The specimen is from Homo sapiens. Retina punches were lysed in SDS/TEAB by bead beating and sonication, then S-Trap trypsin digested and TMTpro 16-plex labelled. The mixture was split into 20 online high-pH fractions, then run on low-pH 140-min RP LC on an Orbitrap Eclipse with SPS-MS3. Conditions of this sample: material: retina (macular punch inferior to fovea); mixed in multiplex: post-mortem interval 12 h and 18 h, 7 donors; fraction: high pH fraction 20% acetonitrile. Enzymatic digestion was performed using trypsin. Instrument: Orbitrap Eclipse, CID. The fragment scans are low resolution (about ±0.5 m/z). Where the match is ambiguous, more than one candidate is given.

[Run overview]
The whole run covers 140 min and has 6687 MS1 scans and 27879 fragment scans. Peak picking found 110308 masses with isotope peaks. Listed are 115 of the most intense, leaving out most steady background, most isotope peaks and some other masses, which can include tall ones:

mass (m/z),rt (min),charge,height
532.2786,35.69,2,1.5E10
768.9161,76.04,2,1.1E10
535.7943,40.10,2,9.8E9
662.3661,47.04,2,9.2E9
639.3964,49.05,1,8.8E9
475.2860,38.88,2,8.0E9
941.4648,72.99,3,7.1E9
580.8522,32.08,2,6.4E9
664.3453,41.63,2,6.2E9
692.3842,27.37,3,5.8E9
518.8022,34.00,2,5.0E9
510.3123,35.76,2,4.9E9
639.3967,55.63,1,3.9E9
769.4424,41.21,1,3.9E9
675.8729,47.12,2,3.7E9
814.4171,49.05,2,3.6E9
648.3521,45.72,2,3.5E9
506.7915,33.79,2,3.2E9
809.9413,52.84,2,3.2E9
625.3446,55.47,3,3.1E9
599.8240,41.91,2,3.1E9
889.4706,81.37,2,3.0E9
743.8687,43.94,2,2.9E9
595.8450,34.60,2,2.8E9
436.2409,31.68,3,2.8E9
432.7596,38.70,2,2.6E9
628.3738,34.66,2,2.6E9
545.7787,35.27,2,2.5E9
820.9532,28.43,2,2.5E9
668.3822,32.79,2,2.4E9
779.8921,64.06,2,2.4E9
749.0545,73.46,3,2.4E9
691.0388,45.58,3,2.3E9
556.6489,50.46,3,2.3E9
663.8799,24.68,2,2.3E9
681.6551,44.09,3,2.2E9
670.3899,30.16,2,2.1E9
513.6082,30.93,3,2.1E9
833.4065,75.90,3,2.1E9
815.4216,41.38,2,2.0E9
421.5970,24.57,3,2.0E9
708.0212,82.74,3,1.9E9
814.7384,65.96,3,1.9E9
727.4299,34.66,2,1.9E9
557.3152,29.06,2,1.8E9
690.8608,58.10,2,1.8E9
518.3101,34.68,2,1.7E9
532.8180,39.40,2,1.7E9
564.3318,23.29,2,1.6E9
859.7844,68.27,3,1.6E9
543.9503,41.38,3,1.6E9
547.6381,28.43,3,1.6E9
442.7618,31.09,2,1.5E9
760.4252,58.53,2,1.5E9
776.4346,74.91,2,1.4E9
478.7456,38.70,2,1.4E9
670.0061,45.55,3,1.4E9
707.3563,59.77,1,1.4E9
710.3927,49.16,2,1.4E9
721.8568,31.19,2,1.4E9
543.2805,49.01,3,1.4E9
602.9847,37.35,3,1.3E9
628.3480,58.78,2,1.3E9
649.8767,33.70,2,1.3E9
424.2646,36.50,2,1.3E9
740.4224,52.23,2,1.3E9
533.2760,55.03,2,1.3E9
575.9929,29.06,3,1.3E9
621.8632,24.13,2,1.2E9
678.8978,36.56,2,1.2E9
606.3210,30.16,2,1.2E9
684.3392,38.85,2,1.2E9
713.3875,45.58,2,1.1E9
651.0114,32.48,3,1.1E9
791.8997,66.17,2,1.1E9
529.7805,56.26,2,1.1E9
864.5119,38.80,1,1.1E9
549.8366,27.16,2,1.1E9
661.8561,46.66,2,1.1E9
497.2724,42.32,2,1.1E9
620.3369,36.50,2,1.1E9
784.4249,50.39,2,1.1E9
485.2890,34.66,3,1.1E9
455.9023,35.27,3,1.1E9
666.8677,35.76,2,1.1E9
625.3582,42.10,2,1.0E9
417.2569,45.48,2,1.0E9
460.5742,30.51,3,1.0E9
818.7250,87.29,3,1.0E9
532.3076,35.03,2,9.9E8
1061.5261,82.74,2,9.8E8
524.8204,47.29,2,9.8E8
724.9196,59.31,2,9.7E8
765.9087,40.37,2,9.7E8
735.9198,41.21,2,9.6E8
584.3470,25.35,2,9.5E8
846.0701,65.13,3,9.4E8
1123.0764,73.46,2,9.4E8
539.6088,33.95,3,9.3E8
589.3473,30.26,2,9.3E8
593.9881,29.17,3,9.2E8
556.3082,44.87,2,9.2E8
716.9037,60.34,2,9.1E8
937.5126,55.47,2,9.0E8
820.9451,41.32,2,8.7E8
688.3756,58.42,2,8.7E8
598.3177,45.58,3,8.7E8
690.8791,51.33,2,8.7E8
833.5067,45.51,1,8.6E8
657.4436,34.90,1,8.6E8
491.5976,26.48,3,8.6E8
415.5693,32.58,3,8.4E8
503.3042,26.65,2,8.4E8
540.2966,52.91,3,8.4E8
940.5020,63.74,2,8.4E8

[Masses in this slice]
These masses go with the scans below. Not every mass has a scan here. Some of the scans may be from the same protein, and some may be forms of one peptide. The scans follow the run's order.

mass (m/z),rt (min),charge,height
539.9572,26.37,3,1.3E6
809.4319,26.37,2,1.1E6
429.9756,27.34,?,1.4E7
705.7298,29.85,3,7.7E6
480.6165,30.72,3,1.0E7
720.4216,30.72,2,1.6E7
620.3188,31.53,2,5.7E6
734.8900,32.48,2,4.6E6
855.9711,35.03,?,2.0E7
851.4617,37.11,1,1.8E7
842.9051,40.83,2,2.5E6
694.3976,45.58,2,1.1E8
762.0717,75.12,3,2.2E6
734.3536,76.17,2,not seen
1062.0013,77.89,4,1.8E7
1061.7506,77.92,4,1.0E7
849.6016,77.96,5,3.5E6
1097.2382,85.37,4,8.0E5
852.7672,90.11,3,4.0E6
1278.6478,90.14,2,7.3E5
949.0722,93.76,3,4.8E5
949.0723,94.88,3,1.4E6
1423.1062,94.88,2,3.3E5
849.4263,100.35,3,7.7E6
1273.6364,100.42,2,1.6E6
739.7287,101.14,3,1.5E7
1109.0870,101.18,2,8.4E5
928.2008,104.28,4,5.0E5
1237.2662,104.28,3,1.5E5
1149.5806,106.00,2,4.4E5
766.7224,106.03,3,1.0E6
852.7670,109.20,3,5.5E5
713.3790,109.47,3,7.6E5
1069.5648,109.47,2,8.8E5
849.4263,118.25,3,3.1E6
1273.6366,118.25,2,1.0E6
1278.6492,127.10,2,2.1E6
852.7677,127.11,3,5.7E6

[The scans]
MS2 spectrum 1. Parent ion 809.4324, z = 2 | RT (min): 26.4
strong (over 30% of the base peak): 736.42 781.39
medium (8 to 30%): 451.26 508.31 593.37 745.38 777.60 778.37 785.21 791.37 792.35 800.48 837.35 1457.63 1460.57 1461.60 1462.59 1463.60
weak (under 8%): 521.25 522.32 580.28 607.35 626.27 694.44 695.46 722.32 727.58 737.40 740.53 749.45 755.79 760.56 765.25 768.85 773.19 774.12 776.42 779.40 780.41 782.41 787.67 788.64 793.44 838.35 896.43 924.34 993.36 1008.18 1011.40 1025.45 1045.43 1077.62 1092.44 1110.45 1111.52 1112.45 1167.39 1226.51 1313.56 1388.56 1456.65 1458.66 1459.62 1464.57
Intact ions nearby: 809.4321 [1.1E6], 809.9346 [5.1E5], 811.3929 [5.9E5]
Best candidate: [TMTpro]-SNSEDSSVGK[TMTpro] - 99%
Source protein: SAM and SH3 domain-containing protein 1 (SASH1, O94885)
Marked peaks:
451.26	y1
508.31	y2
593.37	b3
607.35	y3
694.44	y4
695.46	y4 13C
722.32	b4
781.39	y5
782.41	y5 13C
800.48	parent-18(2+)
837.35	b5
838.35	b5 13C
924.34	b6
993.36	b7-18
1011.40	b7
1025.45	y7
1092.44	b8-18
1110.45	b8
1111.52	b8 13C
1167.39	b9
1226.51	y9

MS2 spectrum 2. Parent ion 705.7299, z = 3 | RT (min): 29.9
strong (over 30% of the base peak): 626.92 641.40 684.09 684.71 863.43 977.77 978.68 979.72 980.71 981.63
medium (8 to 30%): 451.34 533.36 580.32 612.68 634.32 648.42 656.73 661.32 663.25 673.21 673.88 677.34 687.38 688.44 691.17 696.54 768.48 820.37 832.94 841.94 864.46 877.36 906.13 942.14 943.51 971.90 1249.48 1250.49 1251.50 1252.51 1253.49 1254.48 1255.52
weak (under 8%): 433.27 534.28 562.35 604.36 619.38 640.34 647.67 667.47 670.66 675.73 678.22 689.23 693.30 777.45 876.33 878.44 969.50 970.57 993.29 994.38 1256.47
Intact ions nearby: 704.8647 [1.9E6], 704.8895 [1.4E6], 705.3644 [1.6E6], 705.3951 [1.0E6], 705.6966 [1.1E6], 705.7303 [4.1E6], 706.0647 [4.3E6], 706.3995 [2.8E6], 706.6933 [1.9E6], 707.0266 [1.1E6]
Best candidate: [TMTpro]-QEEEK[TMTpro]PGEEK[TMTpro] - 85%
Source protein: Pre-mRNA-processing factor 17 (CDC40, O60508)
Marked peaks:
451.34	y1
580.32	y2
626.92	b5(2+)
648.42	y6(2+)
663.25	a3
673.21	b3-18
691.17	b3
768.48	b8(2+) or y8-18(2+)
777.45	y8(2+)
820.37	b4
832.94	b9(2+) or y9-18(2+)
841.94	y9(2+)
863.43	y5
864.46	y5 13C
1252.51	b5
1253.49	b5 13C

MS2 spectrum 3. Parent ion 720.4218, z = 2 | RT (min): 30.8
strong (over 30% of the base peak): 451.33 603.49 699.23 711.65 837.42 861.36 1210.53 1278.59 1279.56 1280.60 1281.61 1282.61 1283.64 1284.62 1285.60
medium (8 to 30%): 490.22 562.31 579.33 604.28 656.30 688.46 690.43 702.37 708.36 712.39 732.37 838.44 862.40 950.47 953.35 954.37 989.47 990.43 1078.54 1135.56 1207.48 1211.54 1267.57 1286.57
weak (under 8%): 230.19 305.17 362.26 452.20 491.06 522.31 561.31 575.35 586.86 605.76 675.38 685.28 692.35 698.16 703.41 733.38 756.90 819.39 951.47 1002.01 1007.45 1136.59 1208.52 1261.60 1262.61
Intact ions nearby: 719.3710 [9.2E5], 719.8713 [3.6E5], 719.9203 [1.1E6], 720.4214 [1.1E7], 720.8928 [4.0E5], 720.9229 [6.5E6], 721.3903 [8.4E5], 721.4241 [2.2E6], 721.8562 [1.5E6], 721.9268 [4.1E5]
Best candidate: [TMTpro]-GQIEEQK[TMTpro] - 99%
Source protein: Pre-mRNA-processing factor 6 (PRPF6, O94906)
Marked peaks:
362.26	b1
451.33	y1
452.20	y1 13C
490.22	b2
491.06	b2 13C
561.31	y2-18
562.31	y2-17
575.35	a3
579.33	y2
603.49	b3
690.43	y3-18
708.36	y3
711.65	parent-18(2+)
712.39	parent-17(2+)
732.37	b4
733.38	b4 13C
819.39	y4-18
837.42	y4
838.44	y4 13C
861.36	b5
862.40	b5 13C
950.47	y5
951.47	y5 13C
989.47	b6
990.43	b6 13C
1078.54	y6

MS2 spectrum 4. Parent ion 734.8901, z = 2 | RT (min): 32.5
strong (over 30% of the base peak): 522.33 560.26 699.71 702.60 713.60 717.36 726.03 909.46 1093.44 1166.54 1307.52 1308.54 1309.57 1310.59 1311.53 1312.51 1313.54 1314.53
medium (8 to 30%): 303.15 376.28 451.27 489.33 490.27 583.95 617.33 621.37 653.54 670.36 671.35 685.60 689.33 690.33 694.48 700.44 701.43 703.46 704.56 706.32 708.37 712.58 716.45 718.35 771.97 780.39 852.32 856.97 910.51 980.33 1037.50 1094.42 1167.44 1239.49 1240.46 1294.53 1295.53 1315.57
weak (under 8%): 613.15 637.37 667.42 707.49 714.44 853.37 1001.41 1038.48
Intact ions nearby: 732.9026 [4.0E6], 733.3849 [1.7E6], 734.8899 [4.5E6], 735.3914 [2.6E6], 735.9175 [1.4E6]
Best candidate: [TMTpro]-ALQYEQEQR - 99%
Source protein: Oxysterol-binding protein 2 (OSBP2, Q969R2)
Marked peaks:
303.15	y2
376.28	b1
489.33	b2
490.27	b2 13C
560.26	y4
617.33	b3
689.33	y5
726.03	parent-18(2+)
780.39	b4
852.32	y6
853.37	y6 13C
909.46	b5
910.51	b5 13C
980.33	y7
1037.50	b6
1038.48	b6 13C
1093.44	y8
1094.42	y8 13C
1166.54	b7
1167.44	b7 13C
1294.53	b8
1295.53	b8 13C

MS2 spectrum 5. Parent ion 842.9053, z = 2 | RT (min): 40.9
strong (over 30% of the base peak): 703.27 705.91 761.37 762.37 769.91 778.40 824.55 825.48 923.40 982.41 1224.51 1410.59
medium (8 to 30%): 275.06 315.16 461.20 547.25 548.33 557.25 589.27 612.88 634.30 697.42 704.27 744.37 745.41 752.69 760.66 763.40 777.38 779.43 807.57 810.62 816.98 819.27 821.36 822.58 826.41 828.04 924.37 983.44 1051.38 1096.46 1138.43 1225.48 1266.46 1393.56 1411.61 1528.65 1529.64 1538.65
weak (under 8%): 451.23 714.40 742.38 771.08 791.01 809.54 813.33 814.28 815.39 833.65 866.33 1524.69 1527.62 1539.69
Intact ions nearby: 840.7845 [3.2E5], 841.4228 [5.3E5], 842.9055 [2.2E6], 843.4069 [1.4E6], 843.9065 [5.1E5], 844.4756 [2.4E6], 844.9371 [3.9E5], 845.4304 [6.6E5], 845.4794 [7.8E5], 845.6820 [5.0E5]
Best candidate: [TMTpro]-NQSQGYNQWQQ - 99%
Source protein: Heterogeneous nuclear ribonucleoprotein U (HNRNPU, Q00839)
Marked peaks:
275.06	y2
461.20	y3
547.25	b2
589.27	y4
634.30	b3
703.27	y5
704.27	y5 13C
744.37	b4-18
745.41	b4-17
762.37	b4
763.40	b4 13C
819.27	b5
866.33	y6
923.40	y7
924.37	y7 13C
982.41	b6
983.44	b6 13C
1051.38	y8
1096.46	b7
1138.43	y9
1224.51	b8
1225.48	b8 13C
1266.46	y10
1393.56	b9-17
1410.59	b9
1411.61	b9 13C
1538.65	b10
1539.69	b10 13C

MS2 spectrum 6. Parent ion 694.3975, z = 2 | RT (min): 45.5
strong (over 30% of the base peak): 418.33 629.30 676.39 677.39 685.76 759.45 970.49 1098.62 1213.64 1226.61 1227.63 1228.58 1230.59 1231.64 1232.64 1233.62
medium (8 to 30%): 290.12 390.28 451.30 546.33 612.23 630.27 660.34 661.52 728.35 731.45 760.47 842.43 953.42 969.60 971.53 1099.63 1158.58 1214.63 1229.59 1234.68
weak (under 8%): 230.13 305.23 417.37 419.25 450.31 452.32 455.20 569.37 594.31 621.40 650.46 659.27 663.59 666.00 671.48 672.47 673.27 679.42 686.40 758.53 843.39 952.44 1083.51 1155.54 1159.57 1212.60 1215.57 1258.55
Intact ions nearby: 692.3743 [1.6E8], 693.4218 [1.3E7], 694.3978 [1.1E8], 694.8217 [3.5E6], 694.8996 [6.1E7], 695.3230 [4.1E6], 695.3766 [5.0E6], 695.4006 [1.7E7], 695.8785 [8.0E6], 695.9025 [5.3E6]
Best candidate: [TMTpro]-IQNVPLEDR - 99%
Source protein: Heterogeneous nuclear ribonucleoprotein U (HNRNPU, Q00839)
Marked peaks:
290.12	y2
390.28	a1
418.33	b1
546.33	b2
612.23	y5-17
629.30	y5
630.27	y5 13C
660.34	b3
661.52	b3 13C
685.76	parent-18(2+)
728.35	y6
731.45	a4
759.45	b4
760.47	b4 13C
842.43	y7
843.39	y7 13C
952.44	y8-18
953.42	y8-17
969.60	b6
970.49	y8
971.53	y8 13C
1098.62	b7
1099.63	b7 13C
1213.64	b8
1214.63	b8 13C

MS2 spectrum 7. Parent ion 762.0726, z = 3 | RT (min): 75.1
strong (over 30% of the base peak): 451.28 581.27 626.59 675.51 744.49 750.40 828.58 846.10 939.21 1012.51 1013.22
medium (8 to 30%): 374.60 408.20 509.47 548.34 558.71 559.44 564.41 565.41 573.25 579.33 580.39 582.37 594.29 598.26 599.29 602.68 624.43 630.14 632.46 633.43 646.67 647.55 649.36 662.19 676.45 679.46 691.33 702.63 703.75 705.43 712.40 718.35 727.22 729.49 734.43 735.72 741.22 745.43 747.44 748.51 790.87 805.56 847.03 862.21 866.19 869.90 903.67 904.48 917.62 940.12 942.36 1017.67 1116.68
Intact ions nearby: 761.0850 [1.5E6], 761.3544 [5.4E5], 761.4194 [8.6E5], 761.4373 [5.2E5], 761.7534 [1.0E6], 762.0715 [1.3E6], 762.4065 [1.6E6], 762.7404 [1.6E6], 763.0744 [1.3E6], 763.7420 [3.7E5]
Best candidate: [TMTpro]-LEDEILVMDDQNNK[TMTpro] - 90%
Source protein: Myosin-11 (MYH11, P35749)
Marked peaks:
451.28	y1
548.34	y2-17
624.43	b8(2+)
679.46	y3
747.44	y10(2+)
917.62	b13(2+)
1017.67	b6
1116.68	b7

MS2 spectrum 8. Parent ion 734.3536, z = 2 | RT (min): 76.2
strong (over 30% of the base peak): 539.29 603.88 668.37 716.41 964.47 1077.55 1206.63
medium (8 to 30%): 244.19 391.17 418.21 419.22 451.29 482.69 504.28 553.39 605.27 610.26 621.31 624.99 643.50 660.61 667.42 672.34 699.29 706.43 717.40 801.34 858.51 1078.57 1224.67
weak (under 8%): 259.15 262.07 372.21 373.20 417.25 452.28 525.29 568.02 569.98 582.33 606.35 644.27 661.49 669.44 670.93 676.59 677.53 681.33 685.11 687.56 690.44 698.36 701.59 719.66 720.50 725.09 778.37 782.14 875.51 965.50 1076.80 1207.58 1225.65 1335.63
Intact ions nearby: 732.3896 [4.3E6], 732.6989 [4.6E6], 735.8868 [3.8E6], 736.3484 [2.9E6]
Best candidate: [TMTpro]-GYFEYIEEN - 99%
Source protein: Heterogeneous nuclear ribonucleoprotein U (HNRNPU, Q00839)
Marked peaks:
244.19	y2-18
262.07	y2
373.20	y3-18
391.17	y3
504.28	y4
525.29	b2
667.42	y5
672.34	b3
778.37	y6-18
801.34	b4
964.47	b5
965.50	b5 13C
1077.55	b6
1078.57	b6 13C
1206.63	b7
1207.58	b7 13C
1335.63	b8

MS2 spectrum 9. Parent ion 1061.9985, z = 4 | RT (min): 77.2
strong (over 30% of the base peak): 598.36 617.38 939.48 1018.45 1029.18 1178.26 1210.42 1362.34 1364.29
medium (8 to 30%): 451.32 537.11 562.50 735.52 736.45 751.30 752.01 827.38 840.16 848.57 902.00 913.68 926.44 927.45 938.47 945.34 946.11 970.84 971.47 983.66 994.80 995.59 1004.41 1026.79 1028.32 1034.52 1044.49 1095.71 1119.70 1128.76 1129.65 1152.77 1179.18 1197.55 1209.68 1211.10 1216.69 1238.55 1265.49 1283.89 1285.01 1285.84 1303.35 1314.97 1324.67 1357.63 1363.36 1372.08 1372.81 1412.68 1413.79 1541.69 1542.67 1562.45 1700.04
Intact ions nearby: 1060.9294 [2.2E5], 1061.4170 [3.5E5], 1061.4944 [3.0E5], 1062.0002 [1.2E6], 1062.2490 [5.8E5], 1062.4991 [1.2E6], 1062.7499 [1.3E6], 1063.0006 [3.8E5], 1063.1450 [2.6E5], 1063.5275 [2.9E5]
Best candidate: [TMTpro]-SPQPPVEEEDEHFDDTVVC[Carbamidomethyl]LDTYN[Deamidated]C[Carbamidomethyl]DLHFK[TMTpro] - 45%; [TMTpro]-SPQPPVEEEDEHFDDTVVC[Carbamidomethyl]LDTYNC[Carbamidomethyl]DLHFK[TMTpro] selected as M+1 - 40%
Source protein: Heterogeneous nuclear ribonucleoprotein U (HNRNPU, Q00839)
Marked peaks under the best match:
451.32	y1
562.50	y6(2+)
598.36	y2
617.38	b3
735.52	y3
752.01	y9(2+)
840.16	b12(2+)
848.57	y4
913.68	b13(2+)
946.11	y12(2+)
983.66	y21(3+)
995.59	y13(2+)
1026.79	y22(3+)
1028.32	b15(2+)
1095.71	y15(2+)
1119.70	b17-18(2+)
1128.76	b17(2+)
1178.26	b18(2+)
1210.42	y17(2+) or y27(3+)
1216.69	b28(3+)
1238.55	y7
1314.97	b20(2+)
1372.08	b21(2+)
1412.68	b10
1413.79	b10 13C
1541.69	b11
1542.67	b11 13C

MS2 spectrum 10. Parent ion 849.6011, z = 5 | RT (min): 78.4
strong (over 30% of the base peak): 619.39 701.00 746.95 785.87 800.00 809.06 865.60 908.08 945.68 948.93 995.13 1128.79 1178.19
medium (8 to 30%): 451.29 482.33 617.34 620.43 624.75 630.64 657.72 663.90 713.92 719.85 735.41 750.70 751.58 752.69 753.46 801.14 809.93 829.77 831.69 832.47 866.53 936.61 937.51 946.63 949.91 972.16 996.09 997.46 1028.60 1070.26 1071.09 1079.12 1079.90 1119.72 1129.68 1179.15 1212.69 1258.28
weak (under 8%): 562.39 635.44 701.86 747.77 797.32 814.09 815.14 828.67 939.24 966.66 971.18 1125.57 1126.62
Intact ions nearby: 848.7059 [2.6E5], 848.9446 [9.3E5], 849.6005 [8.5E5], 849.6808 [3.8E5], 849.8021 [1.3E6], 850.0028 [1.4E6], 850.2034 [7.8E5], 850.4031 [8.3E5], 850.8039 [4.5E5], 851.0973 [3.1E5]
Best candidate: [TMTpro]-SPQPPVEEEDEHFDDTVVC[Carbamidomethyl]LDTYNC[Carbamidomethyl]DLHFK[TMTpro] - 99%
Source protein: Heterogeneous nuclear ribonucleoprotein U (HNRNPU, Q00839)
Marked peaks:
451.29	y1
482.33	y5(2+)
562.39	y6(2+)
617.34	b3
619.39	y7(2+)
701.00	y8(2+)
735.41	y3
751.58	y9(2+)
809.06	y10(2+)
865.60	y11(2+)
945.68	y12(2+)
971.18	b14(2+)
995.13	y13(2+)
1028.60	b15(2+)
1079.12	b16(2+)
1119.72	b17-18(2+)
1128.79	b17(2+)
1178.19	b18(2+)
1258.28	b19(2+)

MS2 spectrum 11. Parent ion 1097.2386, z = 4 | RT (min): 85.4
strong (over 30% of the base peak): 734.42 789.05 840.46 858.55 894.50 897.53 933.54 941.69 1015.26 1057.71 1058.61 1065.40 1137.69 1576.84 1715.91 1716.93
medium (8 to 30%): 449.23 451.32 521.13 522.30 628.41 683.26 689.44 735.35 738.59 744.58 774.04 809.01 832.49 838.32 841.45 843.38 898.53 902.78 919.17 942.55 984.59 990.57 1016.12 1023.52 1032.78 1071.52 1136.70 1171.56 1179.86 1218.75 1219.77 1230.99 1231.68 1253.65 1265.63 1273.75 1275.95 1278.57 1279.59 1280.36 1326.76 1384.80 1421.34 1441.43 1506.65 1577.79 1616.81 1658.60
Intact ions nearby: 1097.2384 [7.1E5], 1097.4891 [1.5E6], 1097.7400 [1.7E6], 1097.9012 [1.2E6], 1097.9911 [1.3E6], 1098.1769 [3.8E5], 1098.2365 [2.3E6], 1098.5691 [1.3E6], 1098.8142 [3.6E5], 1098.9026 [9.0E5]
Best candidate: [TMTpro]-NQAADDDDEDLNDTNYDEFN[Deamidated]GYAGSLFSSGPYEK[TMTpro] - 35%; [TMTpro]-NQAADDDDEDLNDTN[Deamidated]YDEFNGYAGSLFSSGPYEK[TMTpro] - 15%; [TMTpro]-NQAADDDDEDLN[Deamidated]DTNYDEFNGYAGSLFSSGPYEK[TMTpro] - 15%
Source protein: Pre-mRNA-processing factor 6 (PRPF6, O94906), if the peptide is right
Marked peaks under the best match:
449.23	y5(2+)
451.32	y1
689.44	b4
738.59	y11(2+)
774.04	y12(2+)
840.46	y4
841.45	y4 13C
897.53	y5
898.53	y5 13C
941.69	y15(2+)
984.59	y6
1015.26	y16(2+)
1057.71	b16(2+)
1071.52	y7
1218.75	y8 or y19(2+)
1275.95	y20(2+)
1278.57	b9
1506.65	b11

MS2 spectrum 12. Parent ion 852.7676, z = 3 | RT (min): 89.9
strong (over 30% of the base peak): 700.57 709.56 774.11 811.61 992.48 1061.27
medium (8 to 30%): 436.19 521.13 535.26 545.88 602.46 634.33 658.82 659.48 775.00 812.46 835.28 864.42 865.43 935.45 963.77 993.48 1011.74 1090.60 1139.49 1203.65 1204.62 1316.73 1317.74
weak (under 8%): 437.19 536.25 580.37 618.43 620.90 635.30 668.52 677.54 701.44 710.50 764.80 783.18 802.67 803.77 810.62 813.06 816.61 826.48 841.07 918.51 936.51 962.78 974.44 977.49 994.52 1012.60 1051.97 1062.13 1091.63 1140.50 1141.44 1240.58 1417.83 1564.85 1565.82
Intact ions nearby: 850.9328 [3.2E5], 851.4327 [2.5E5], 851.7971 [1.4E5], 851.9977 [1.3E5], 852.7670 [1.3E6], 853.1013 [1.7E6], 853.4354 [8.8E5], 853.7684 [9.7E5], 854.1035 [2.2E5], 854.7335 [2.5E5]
Best candidate: [TMTpro]-ELAN[Deamidated]DELILTFGADDVVC[Carbamidomethyl]TR - 95%
Source protein: Cellular retinoic acid-binding protein 1 (CRABP1, P29762)
Marked peaks:
436.19	y3
437.19	y3 13C
535.26	y4
536.25	y4 13C
545.88	b7(2+)
602.46	b8(2+)
618.43	b3
620.90	y11(2+)
634.33	y5
635.30	y5 13C
677.54	y12(2+)
700.57	b10-18(2+)
709.56	b10(2+)
774.11	b11-18(2+)
783.18	b11(2+)
811.61	b12(2+)
864.42	y7
865.43	y7 13C
918.51	y8-17
935.45	y8
936.51	y8 13C
974.44	y9-18
977.49	b6
992.48	y9
993.48	y9 13C
1011.74	b16(2+)
1061.27	b17(2+)
1090.60	b7
1091.63	b7 13C
1139.49	y10
1140.50	y10 13C
1203.65	b8
1204.62	b8 13C
1240.58	y11
1316.73	b9
1317.74	b9 13C
1417.83	b10
1564.85	b11
1565.82	b11 13C

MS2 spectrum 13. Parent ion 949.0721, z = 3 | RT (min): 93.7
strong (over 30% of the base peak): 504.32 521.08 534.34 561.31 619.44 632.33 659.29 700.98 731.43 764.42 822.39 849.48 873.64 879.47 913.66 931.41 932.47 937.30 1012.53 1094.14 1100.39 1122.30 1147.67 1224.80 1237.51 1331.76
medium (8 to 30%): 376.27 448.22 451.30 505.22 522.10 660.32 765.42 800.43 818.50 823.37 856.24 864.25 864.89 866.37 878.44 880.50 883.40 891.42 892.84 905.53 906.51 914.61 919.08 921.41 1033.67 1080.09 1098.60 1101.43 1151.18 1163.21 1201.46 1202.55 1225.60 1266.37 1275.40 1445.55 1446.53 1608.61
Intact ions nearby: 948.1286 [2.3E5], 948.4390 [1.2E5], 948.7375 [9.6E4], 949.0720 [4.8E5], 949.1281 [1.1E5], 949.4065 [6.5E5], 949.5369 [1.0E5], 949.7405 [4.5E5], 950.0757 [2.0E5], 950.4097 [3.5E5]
Best candidate: [TMTpro]-AQPYDPNFYDETYDYGGFTM[Oxidation]M - 50%; [TMTpro]-AQPYDPNFYDETYDYGGFTMM[Oxidation] - 45%
Source protein: Heterogeneous nuclear ribonucleoprotein K (HNRNPK, P61978)
Marked peaks under the best match:
376.27	b1
504.32	b2
505.22	b2 13C
659.29	y6
660.32	y6 13C
764.42	b4
765.42	b4 13C
822.39	y7
873.64	b12(2+)
879.47	b5
880.50	b5 13C
937.30	y8
1012.53	b14(2+)
1094.14	b15(2+)
1100.39	y9
1101.43	y9 13C
1122.30	b16(2+)
1151.18	b17(2+)
1201.46	y10
1202.55	y10 13C
1224.80	b18(2+)
1237.51	b8
1275.40	b19(2+)
1445.55	y12
1446.53	y12 13C
1608.61	y13

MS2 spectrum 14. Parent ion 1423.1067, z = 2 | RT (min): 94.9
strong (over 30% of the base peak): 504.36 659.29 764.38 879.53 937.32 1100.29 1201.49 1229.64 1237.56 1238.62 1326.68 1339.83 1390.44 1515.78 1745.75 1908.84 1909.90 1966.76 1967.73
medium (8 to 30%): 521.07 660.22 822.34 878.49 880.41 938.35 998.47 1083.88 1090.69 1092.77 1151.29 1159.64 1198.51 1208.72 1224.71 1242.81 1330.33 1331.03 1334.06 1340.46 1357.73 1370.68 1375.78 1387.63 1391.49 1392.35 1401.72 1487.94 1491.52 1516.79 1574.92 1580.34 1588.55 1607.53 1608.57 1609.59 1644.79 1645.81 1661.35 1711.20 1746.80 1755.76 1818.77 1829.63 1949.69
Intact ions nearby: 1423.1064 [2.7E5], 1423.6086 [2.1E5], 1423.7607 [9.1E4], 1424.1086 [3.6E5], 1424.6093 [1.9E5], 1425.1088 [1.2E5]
Best candidate: [TMTpro]-AQPYDPNFYDETYDYGGFTMM[Oxidation] - 98%
Source protein: Heterogeneous nuclear ribonucleoprotein K (HNRNPK, P61978)
Marked peaks:
504.36	b2
659.29	y6
660.22	y6 13C
764.38	b4
822.34	y7
879.53	b5
880.41	b5 13C
937.32	y8
938.35	y8 13C
1090.69	b7
1100.29	y9
1201.49	y10
1237.56	b8
1238.62	b8 13C
1515.78	b10
1516.79	b10 13C
1608.57	y13
1609.59	y13 13C
1644.79	b11
1645.81	b11 13C
1745.75	b12
1746.80	b12 13C
1755.76	y14
1908.84	b13
1909.90	b13 13C
1949.69	y16-17
1966.76	y16

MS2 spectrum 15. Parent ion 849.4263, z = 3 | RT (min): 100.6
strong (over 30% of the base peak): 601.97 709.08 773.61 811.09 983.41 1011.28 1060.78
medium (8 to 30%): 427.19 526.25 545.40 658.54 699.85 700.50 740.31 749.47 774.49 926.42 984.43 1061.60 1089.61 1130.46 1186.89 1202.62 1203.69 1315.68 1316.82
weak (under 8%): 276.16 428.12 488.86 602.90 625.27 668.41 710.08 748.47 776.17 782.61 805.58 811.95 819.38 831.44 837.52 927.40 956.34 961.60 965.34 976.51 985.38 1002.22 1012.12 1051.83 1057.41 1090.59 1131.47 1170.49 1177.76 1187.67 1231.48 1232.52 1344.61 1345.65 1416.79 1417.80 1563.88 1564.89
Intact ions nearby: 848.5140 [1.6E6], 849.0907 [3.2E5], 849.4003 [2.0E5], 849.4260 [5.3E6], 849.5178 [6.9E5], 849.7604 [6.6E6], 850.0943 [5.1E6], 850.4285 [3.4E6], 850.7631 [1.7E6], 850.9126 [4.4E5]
Relative to scan 12, this peptide measures about 10.02 Da lighter. Shared peaks include that scan's b7(2+), b8(2+), b10(2+), b16(2+) and b17(2+).
Best candidate: [TMTpro]-ELANDELILTFGADDVVC[Trioxidation]TR - 90%
Source protein: Cellular retinoic acid-binding protein 1 (CRABP1, P29762)
Marked peaks:
276.16	y2
427.19	y3
526.25	y4
545.40	b7(2+)
601.97	b8(2+)
625.27	y5
658.54	b9(2+)
699.85	b10-18(2+)
709.08	b10(2+)
740.31	y6
773.61	b11-18(2+)
782.61	b11(2+)
811.09	b12(2+)
926.42	y8
927.40	y8 13C
961.60	b15(2+)
965.34	y9-18
976.51	b6
983.41	y9
984.43	y9 13C
1011.28	b16(2+)
1060.78	b17(2+)
1089.61	b7
1090.59	b7 13C
1130.46	y10
1131.47	y10 13C
1177.76	b19-18(2+)
1186.89	b19(2+)
1202.62	b8
1203.69	b8 13C
1231.48	y11
1232.52	y11 13C
1315.68	b9
1316.82	b9 13C
1344.61	y12
1345.65	y12 13C
1416.79	b10
1417.80	b10 13C
1563.88	b11
1564.89	b11 13C

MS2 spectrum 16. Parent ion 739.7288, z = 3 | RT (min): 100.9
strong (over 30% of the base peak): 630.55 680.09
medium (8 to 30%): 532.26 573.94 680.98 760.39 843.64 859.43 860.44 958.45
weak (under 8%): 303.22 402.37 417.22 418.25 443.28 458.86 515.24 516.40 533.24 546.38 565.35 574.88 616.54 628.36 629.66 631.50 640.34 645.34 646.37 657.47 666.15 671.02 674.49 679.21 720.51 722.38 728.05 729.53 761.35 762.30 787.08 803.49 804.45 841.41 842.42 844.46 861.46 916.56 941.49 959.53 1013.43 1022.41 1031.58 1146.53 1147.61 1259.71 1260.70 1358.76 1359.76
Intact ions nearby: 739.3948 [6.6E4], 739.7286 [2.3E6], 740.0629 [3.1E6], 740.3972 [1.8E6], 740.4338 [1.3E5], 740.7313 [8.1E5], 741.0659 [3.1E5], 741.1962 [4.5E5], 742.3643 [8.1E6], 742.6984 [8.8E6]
Best candidate: [TMTpro]-LQQELDDLVVDLDNQR - 99%
Source protein: Myosin-11 (MYH11, P35749)
Marked peaks:
417.22	y3
532.26	y4
533.24	y4 13C
546.38	b2
573.94	b7(2+)
630.55	b8(2+)
645.34	y5
671.02	b9-18(2+)
680.09	b9(2+)
729.53	b10(2+)
760.39	y6
761.35	y6 13C
787.08	b11(2+)
803.49	b4
804.45	b4 13C
841.41	y7-18
842.42	y7-17
843.64	b12(2+)
859.43	y7
860.44	y7 13C
916.56	b5
958.45	y8
959.53	y8 13C
1031.58	b6
1146.53	b7
1147.61	b7 13C
1259.71	b8
1260.70	b8 13C
1358.76	b9
1359.76	b9 13C

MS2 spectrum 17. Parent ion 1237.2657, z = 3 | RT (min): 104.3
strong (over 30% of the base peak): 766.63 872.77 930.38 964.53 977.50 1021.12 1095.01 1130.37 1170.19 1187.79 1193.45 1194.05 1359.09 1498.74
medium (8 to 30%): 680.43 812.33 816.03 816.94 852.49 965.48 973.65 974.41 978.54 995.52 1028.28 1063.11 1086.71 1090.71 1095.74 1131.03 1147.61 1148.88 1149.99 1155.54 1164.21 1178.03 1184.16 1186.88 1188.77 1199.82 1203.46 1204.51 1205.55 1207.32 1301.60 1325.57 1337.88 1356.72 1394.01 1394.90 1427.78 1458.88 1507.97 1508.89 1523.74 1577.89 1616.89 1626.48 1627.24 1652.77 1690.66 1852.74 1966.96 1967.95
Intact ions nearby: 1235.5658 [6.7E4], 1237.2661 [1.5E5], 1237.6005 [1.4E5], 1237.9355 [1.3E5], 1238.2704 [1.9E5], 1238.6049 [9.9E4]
Best candidate: [TMTpro]-DLGMMIHEQGDVIDSIEANVENAEVHVQQAN - 99%
Source protein: Syntaxin-7 (STX7, O15400)
Marked peaks:
680.43	b9(2+)
766.63	b11(2+)
816.03	b12(2+)
852.49	b5
872.77	b13(2+)
930.38	b14(2+)
964.53	b15-18(2+)
973.65	b15(2+)
977.50	y9-18
978.54	y9-18 13C
995.52	y9
1021.12	b16-18(2+)
1095.01	b17(2+)
1130.37	b18(2+)
1147.61	y21(2+)
1178.03	b19-18(2+)
1193.45	b30(3+)
1301.60	b21(2+)
1337.88	y12
1394.01	b23(2+)
1498.74	b25-18(2+)
1507.97	b25(2+)
1616.89	b27-18(2+)
1966.96	y18
1967.95	y18 13C

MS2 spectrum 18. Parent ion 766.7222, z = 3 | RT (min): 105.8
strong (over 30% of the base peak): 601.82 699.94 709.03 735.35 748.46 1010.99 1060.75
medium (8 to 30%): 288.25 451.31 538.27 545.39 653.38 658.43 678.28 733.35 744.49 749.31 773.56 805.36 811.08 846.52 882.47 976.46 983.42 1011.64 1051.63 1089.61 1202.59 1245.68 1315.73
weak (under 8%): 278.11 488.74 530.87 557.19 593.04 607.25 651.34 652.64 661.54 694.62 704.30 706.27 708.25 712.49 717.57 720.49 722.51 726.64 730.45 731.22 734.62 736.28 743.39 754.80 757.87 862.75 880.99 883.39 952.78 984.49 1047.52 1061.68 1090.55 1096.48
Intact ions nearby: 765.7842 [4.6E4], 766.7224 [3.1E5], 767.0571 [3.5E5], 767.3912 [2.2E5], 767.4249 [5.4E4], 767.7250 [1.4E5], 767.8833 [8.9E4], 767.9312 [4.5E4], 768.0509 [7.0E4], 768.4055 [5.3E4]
Compared with scan 15, the neutral mass is about 248.11 Da lighter. The peaks in common include scan 15's b8, b8(2+), b9, b9(2+), b10(2+), b12(2+), b16(2+) and b17(2+). Shifted by that mass: scan 15's y4 to 278.11 (y2 here), y8 to 678.28 (y6 here), y9 to 735.35 (y7 here), y10 to 882.47 (y8 here), y11 to 983.42 (y9 here).
Best candidate: [TMTpro]-ELANDELILTFGADDVVC[Carbamidomethyl] - 90%
Source protein: Cellular retinoic acid-binding protein 1 (CRABP1, P29762)
Marked peaks:
278.11	y2
545.39	b7(2+)
601.82	b8(2+)
607.25	y5
658.43	b9(2+)
678.28	y6
699.94	b10-18(2+)
709.03	b10(2+)
735.35	y7
736.28	y7 13C
773.56	b11-18(2+)
811.08	b12(2+)
846.52	b13(2+)
882.47	y8
883.39	y8 13C
976.46	b6
983.42	y9
984.49	y9 13C
1010.99	b16(2+)
1051.63	b17-18(2+)
1060.75	b17(2+)
1089.61	b7
1090.55	b7 13C
1096.48	y10
1202.59	b8
1315.73	b9

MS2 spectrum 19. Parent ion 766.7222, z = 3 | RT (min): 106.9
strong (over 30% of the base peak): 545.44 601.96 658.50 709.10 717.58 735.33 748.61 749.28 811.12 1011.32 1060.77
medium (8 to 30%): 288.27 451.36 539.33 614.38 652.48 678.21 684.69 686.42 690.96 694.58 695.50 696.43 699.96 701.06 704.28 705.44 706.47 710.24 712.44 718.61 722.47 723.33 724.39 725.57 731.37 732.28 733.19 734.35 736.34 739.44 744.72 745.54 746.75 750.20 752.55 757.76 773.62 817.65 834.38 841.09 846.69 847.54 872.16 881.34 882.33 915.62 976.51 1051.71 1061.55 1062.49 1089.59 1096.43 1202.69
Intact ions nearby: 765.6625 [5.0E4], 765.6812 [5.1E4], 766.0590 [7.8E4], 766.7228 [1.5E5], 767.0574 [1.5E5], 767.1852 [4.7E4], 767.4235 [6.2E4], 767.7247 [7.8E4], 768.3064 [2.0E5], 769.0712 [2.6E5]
The same precursor as scan 18. Recurring here: scan 18's b12(2+), b13(2+), b16(2+), b17(2+), y6, y7, y8 and y10.
Best candidate: [TMTpro]-ELANDELILTFGADDVVC[Carbamidomethyl] - 90%
Source protein: Cellular retinoic acid-binding protein 1 (CRABP1, P29762)
Marked peaks:
545.44	b7(2+)
601.96	b8(2+)
658.50	b9(2+)
678.21	y6
709.10	b10(2+)
735.33	y7
736.34	y7 13C
773.62	b11-18(2+)
811.12	b12(2+)
846.69	b13(2+)
882.33	y8
976.51	b6
1011.32	b16(2+)
1051.71	b17-18(2+)
1060.77	b17(2+)
1089.59	b7
1096.43	y10
1202.69	b8

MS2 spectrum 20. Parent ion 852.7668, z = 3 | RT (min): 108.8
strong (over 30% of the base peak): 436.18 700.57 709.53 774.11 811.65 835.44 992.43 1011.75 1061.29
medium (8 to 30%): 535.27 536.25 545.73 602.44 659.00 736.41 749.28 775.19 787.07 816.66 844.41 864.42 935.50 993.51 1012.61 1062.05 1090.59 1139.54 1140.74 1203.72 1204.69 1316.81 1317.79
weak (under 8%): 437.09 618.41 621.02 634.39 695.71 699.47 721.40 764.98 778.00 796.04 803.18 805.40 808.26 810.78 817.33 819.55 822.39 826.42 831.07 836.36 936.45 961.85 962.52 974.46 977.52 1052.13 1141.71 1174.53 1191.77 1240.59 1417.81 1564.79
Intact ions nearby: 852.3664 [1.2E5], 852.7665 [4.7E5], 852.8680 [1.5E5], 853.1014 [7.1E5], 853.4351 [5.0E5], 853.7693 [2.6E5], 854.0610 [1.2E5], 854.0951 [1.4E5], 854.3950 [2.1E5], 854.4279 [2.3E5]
Same precursor as scan 12, but 19 min later. The peaks in common include that scan's y4, y5, y7, y8, y9, y10, y11 and y11(2+).
Best candidate: [TMTpro]-ELAN[Deamidated]DELILTFGADDVVC[Carbamidomethyl]TR - 95%
Source protein: Cellular retinoic acid-binding protein 1 (CRABP1, P29762)
Marked peaks:
436.18	y3
437.09	y3 13C
535.27	y4
536.25	y4 13C
602.44	b8(2+)
618.41	b3
621.02	y11(2+)
634.39	y5
659.00	b9(2+)
700.57	b10-18(2+)
709.53	b10(2+)
749.28	y6
774.11	b11-18(2+)
811.65	b12(2+)
864.42	y7
935.50	y8
936.45	y8 13C
974.46	y9-18
977.52	b6
992.43	y9
993.51	y9 13C
1011.75	b16(2+)
1052.13	b17-18(2+)
1061.29	b17(2+)
1090.59	b7
1139.54	y10
1191.77	b19(2+)
1203.72	b8
1204.69	b8 13C
1240.59	y11
1316.81	b9
1317.79	b9 13C
1417.81	b10
1564.79	b11

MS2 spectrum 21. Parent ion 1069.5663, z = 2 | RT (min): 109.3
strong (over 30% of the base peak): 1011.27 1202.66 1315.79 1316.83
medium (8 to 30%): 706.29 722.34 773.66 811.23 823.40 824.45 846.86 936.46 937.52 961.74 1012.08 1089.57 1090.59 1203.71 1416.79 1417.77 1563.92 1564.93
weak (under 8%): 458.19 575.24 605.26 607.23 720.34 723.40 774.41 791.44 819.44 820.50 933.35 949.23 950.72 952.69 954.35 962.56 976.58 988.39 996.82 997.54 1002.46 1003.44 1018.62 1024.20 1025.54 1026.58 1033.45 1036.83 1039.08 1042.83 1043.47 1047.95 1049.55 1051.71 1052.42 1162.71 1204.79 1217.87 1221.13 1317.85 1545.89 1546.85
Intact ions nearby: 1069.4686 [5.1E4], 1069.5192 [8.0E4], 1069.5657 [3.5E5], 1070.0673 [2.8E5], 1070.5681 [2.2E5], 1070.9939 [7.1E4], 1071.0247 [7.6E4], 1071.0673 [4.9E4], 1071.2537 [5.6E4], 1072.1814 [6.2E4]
Relative to scan 18, the neutral mass is about 160.03 Da lighter. Shared peaks include that scan's b6, b7, b8 and b9. Moved by the same mass: scan 18's y7 to 575.24 (y6 here), y8 to 722.34 (y7 here), y9 to 823.40 (y8 here), y10 to 936.46 (y9 here).
Best candidate: [TMTpro]-ELANDELILTFGADDVV - 90%
Source protein: Cellular retinoic acid-binding protein 1 (CRABP1, P29762)
Marked peaks:
575.24	y6
722.34	y7
723.40	y7 13C
819.44	a5
823.40	y8
824.45	y8 13C
936.46	y9
937.52	y9 13C
976.58	b6
1049.55	y10
1089.57	b7
1162.71	y11
1202.66	b8
1203.71	b8 13C
1315.79	b9
1316.83	b9 13C
1416.79	b10
1417.77	b10 13C
1545.89	b11-18
1563.92	b11
1564.93	b11 13C

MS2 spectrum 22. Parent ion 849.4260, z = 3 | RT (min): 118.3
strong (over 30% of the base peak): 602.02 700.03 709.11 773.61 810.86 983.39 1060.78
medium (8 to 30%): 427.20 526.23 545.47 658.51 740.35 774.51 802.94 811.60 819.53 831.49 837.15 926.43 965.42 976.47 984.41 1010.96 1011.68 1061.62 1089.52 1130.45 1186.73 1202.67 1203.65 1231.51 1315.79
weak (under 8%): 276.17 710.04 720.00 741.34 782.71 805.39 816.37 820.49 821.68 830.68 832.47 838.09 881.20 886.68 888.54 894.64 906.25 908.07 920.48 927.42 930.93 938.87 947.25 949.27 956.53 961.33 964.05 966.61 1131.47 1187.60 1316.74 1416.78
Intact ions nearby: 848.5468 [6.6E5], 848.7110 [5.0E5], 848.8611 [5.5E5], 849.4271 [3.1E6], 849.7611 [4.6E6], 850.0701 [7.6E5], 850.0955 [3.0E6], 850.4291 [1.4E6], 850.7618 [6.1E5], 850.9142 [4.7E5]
Same precursor as scan 15, but 18 min later. The peaks in common include scan 15's y2, y3, y4, y6, y8, y9, y10 and y11.
Best candidate: [TMTpro]-ELANDELILTFGADDVVC[Trioxidation]TR - 90%
Source protein: Cellular retinoic acid-binding protein 1 (CRABP1, P29762)
Marked peaks:
276.17	y2
427.20	y3
526.23	y4
545.47	b7(2+)
602.02	b8(2+)
658.51	b9(2+)
700.03	b10-18(2+)
709.11	b10(2+)
740.35	y6
741.34	y6 13C
773.61	b11-18(2+)
810.86	b12(2+)
819.53	a5
908.07	y16(2+)
926.43	y8
927.42	y8 13C
965.42	y9-18 or y17(2+)
976.47	b6
983.39	y9
984.41	y9 13C
1010.96	b16(2+)
1060.78	b17(2+)
1089.52	b7
1130.45	y10
1131.47	y10 13C
1186.73	b19(2+)
1202.67	b8
1203.65	b8 13C
1231.51	y11
1315.79	b9
1316.74	b9 13C
1416.78	b10

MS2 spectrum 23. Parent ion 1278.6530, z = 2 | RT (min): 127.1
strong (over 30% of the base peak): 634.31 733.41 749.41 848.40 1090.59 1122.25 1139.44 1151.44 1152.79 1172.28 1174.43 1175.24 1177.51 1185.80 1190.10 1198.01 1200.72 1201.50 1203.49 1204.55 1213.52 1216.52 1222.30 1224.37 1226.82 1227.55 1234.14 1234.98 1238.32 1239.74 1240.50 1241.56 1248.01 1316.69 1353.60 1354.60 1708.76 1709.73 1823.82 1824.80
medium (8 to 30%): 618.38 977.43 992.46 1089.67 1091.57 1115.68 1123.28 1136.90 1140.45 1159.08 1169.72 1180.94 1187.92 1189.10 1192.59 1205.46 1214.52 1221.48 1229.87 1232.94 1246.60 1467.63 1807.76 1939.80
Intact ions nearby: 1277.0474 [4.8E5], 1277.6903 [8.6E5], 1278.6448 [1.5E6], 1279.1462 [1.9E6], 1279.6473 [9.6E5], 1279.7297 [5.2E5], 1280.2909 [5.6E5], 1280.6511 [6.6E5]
The same neutral mass as scan 12, in a different charge state, but 37 min later. Recurring here: scan 12's b6, b7, b8, b9, y5, y9, y10 and y11.
Best candidate: [TMTpro]-ELAN[Deamidated]DELILTFGADDVVC[Carbamidomethyl]TR - 99%
Source protein: Cellular retinoic acid-binding protein 1 (CRABP1, P29762)
Marked peaks:
618.38	b3
634.31	y5
733.41	b4
749.41	y6
848.40	b5
977.43	b6
992.46	y9
1090.59	b7
1091.57	b7 13C
1139.44	y10
1140.45	y10 13C
1203.49	b8
1204.55	b8 13C
1240.50	y11
1241.56	y11 13C
1316.69	b9
1353.60	y12
1708.76	y15
1807.76	b14
1823.82	y16

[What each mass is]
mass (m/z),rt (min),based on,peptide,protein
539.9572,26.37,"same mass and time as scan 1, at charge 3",[TMTpro]-SNSEDSSVGK[TMTpro],SASH1
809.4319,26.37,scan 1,[TMTpro]-SNSEDSSVGK[TMTpro],SASH1
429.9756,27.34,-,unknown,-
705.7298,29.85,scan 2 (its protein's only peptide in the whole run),[TMTpro]-QEEEK[TMTpro]PGEEK[TMTpro],CDC40 (rests on one peptide)
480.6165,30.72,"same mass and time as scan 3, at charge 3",[TMTpro]-GQIEEQK[TMTpro],PRPF6
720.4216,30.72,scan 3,[TMTpro]-GQIEEQK[TMTpro],PRPF6
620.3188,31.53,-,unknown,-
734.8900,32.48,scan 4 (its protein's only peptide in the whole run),[TMTpro]-ALQYEQEQR,OSBP2 (rests on one peptide)
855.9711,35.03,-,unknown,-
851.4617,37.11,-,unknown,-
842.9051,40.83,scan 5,[TMTpro]-NQSQGYNQWQQ,HNRNPU
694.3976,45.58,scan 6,[TMTpro]-IQNVPLEDR,HNRNPU
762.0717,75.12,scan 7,[TMTpro]-LEDEILVMDDQNNK[TMTpro],MYH11
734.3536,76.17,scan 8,[TMTpro]-GYFEYIEEN,HNRNPU
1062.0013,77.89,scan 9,[TMTpro]-SPQPPVEEEDEHFDDTVVC[Carbamidomethyl]LDTYN[Deamidated]C[Carbamidomethyl]DLHFK[TMTpro] (uncertain),HNRNPU
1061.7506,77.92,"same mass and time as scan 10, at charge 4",[TMTpro]-SPQPPVEEEDEHFDDTVVC[Carbamidomethyl]LDTYNC[Carbamidomethyl]DLHFK[TMTpro],HNRNPU
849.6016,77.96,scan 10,[TMTpro]-SPQPPVEEEDEHFDDTVVC[Carbamidomethyl]LDTYNC[Carbamidomethyl]DLHFK[TMTpro],HNRNPU
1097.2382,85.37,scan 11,[TMTpro]-NQAADDDDEDLNDTNYDEFN[Deamidated]GYAGSLFSSGPYEK[TMTpro] (only a guess),"PRPF6, if the peptide is right"
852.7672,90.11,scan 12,[TMTpro]-ELAN[Deamidated]DELILTFGADDVVC[Carbamidomethyl]TR,CRABP1
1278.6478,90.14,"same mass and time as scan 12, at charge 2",[TMTpro]-ELAN[Deamidated]DELILTFGADDVVC[Carbamidomethyl]TR,CRABP1
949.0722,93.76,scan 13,[TMTpro]-AQPYDPNFYDETYDYGGFTM[Oxidation]M (site uncertain),HNRNPK
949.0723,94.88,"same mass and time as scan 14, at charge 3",[TMTpro]-AQPYDPNFYDETYDYGGFTMM[Oxidation],HNRNPK
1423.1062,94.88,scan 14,[TMTpro]-AQPYDPNFYDETYDYGGFTMM[Oxidation],HNRNPK
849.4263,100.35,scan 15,[TMTpro]-ELANDELILTFGADDVVC[Trioxidation]TR,CRABP1
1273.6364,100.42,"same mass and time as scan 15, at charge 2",[TMTpro]-ELANDELILTFGADDVVC[Trioxidation]TR,CRABP1
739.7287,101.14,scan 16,[TMTpro]-LQQELDDLVVDLDNQR,MYH11
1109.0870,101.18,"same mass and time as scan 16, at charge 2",[TMTpro]-LQQELDDLVVDLDNQR,MYH11
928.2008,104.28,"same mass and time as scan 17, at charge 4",[TMTpro]-DLGMMIHEQGDVIDSIEANVENAEVHVQQAN,STX7
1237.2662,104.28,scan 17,[TMTpro]-DLGMMIHEQGDVIDSIEANVENAEVHVQQAN,STX7
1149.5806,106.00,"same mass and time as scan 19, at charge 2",[TMTpro]-ELANDELILTFGADDVVC[Carbamidomethyl],CRABP1
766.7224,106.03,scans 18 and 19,[TMTpro]-ELANDELILTFGADDVVC[Carbamidomethyl],CRABP1
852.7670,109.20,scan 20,[TMTpro]-ELAN[Deamidated]DELILTFGADDVVC[Carbamidomethyl]TR,CRABP1
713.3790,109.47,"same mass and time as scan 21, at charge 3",[TMTpro]-ELANDELILTFGADDVV,CRABP1
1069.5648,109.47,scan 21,[TMTpro]-ELANDELILTFGADDVV,CRABP1
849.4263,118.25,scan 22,[TMTpro]-ELANDELILTFGADDVVC[Trioxidation]TR,CRABP1
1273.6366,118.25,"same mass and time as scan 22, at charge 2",[TMTpro]-ELANDELILTFGADDVVC[Trioxidation]TR,CRABP1
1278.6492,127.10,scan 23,[TMTpro]-ELAN[Deamidated]DELILTFGADDVVC[Carbamidomethyl]TR,CRABP1
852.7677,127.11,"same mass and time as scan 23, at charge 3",[TMTpro]-ELAN[Deamidated]DELILTFGADDVVC[Carbamidomethyl]TR,CRABP1

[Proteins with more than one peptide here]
- Scans 5, 6, 8, 9 and 10: 4 peptides of Heterogeneous nuclear ribonucleoprotein U (HNRNPU, Q00839). These scans cover residues 256-264, 271-300, 476-484 and 797-807 of its 825 residues.
- Scans 7 and 16: 2 peptides of Myosin-11 (MYH11, P35749). These scans cover residues 983-996 and 1425-1440 of its 1972 residues.
- Scans 12, 15, 18, 19, 20, 21, 22 and 23: 3 peptides of Cellular retinoic acid-binding protein 1 (CRABP1, P29762). These scans cover residues 113-132 of its 137 residues.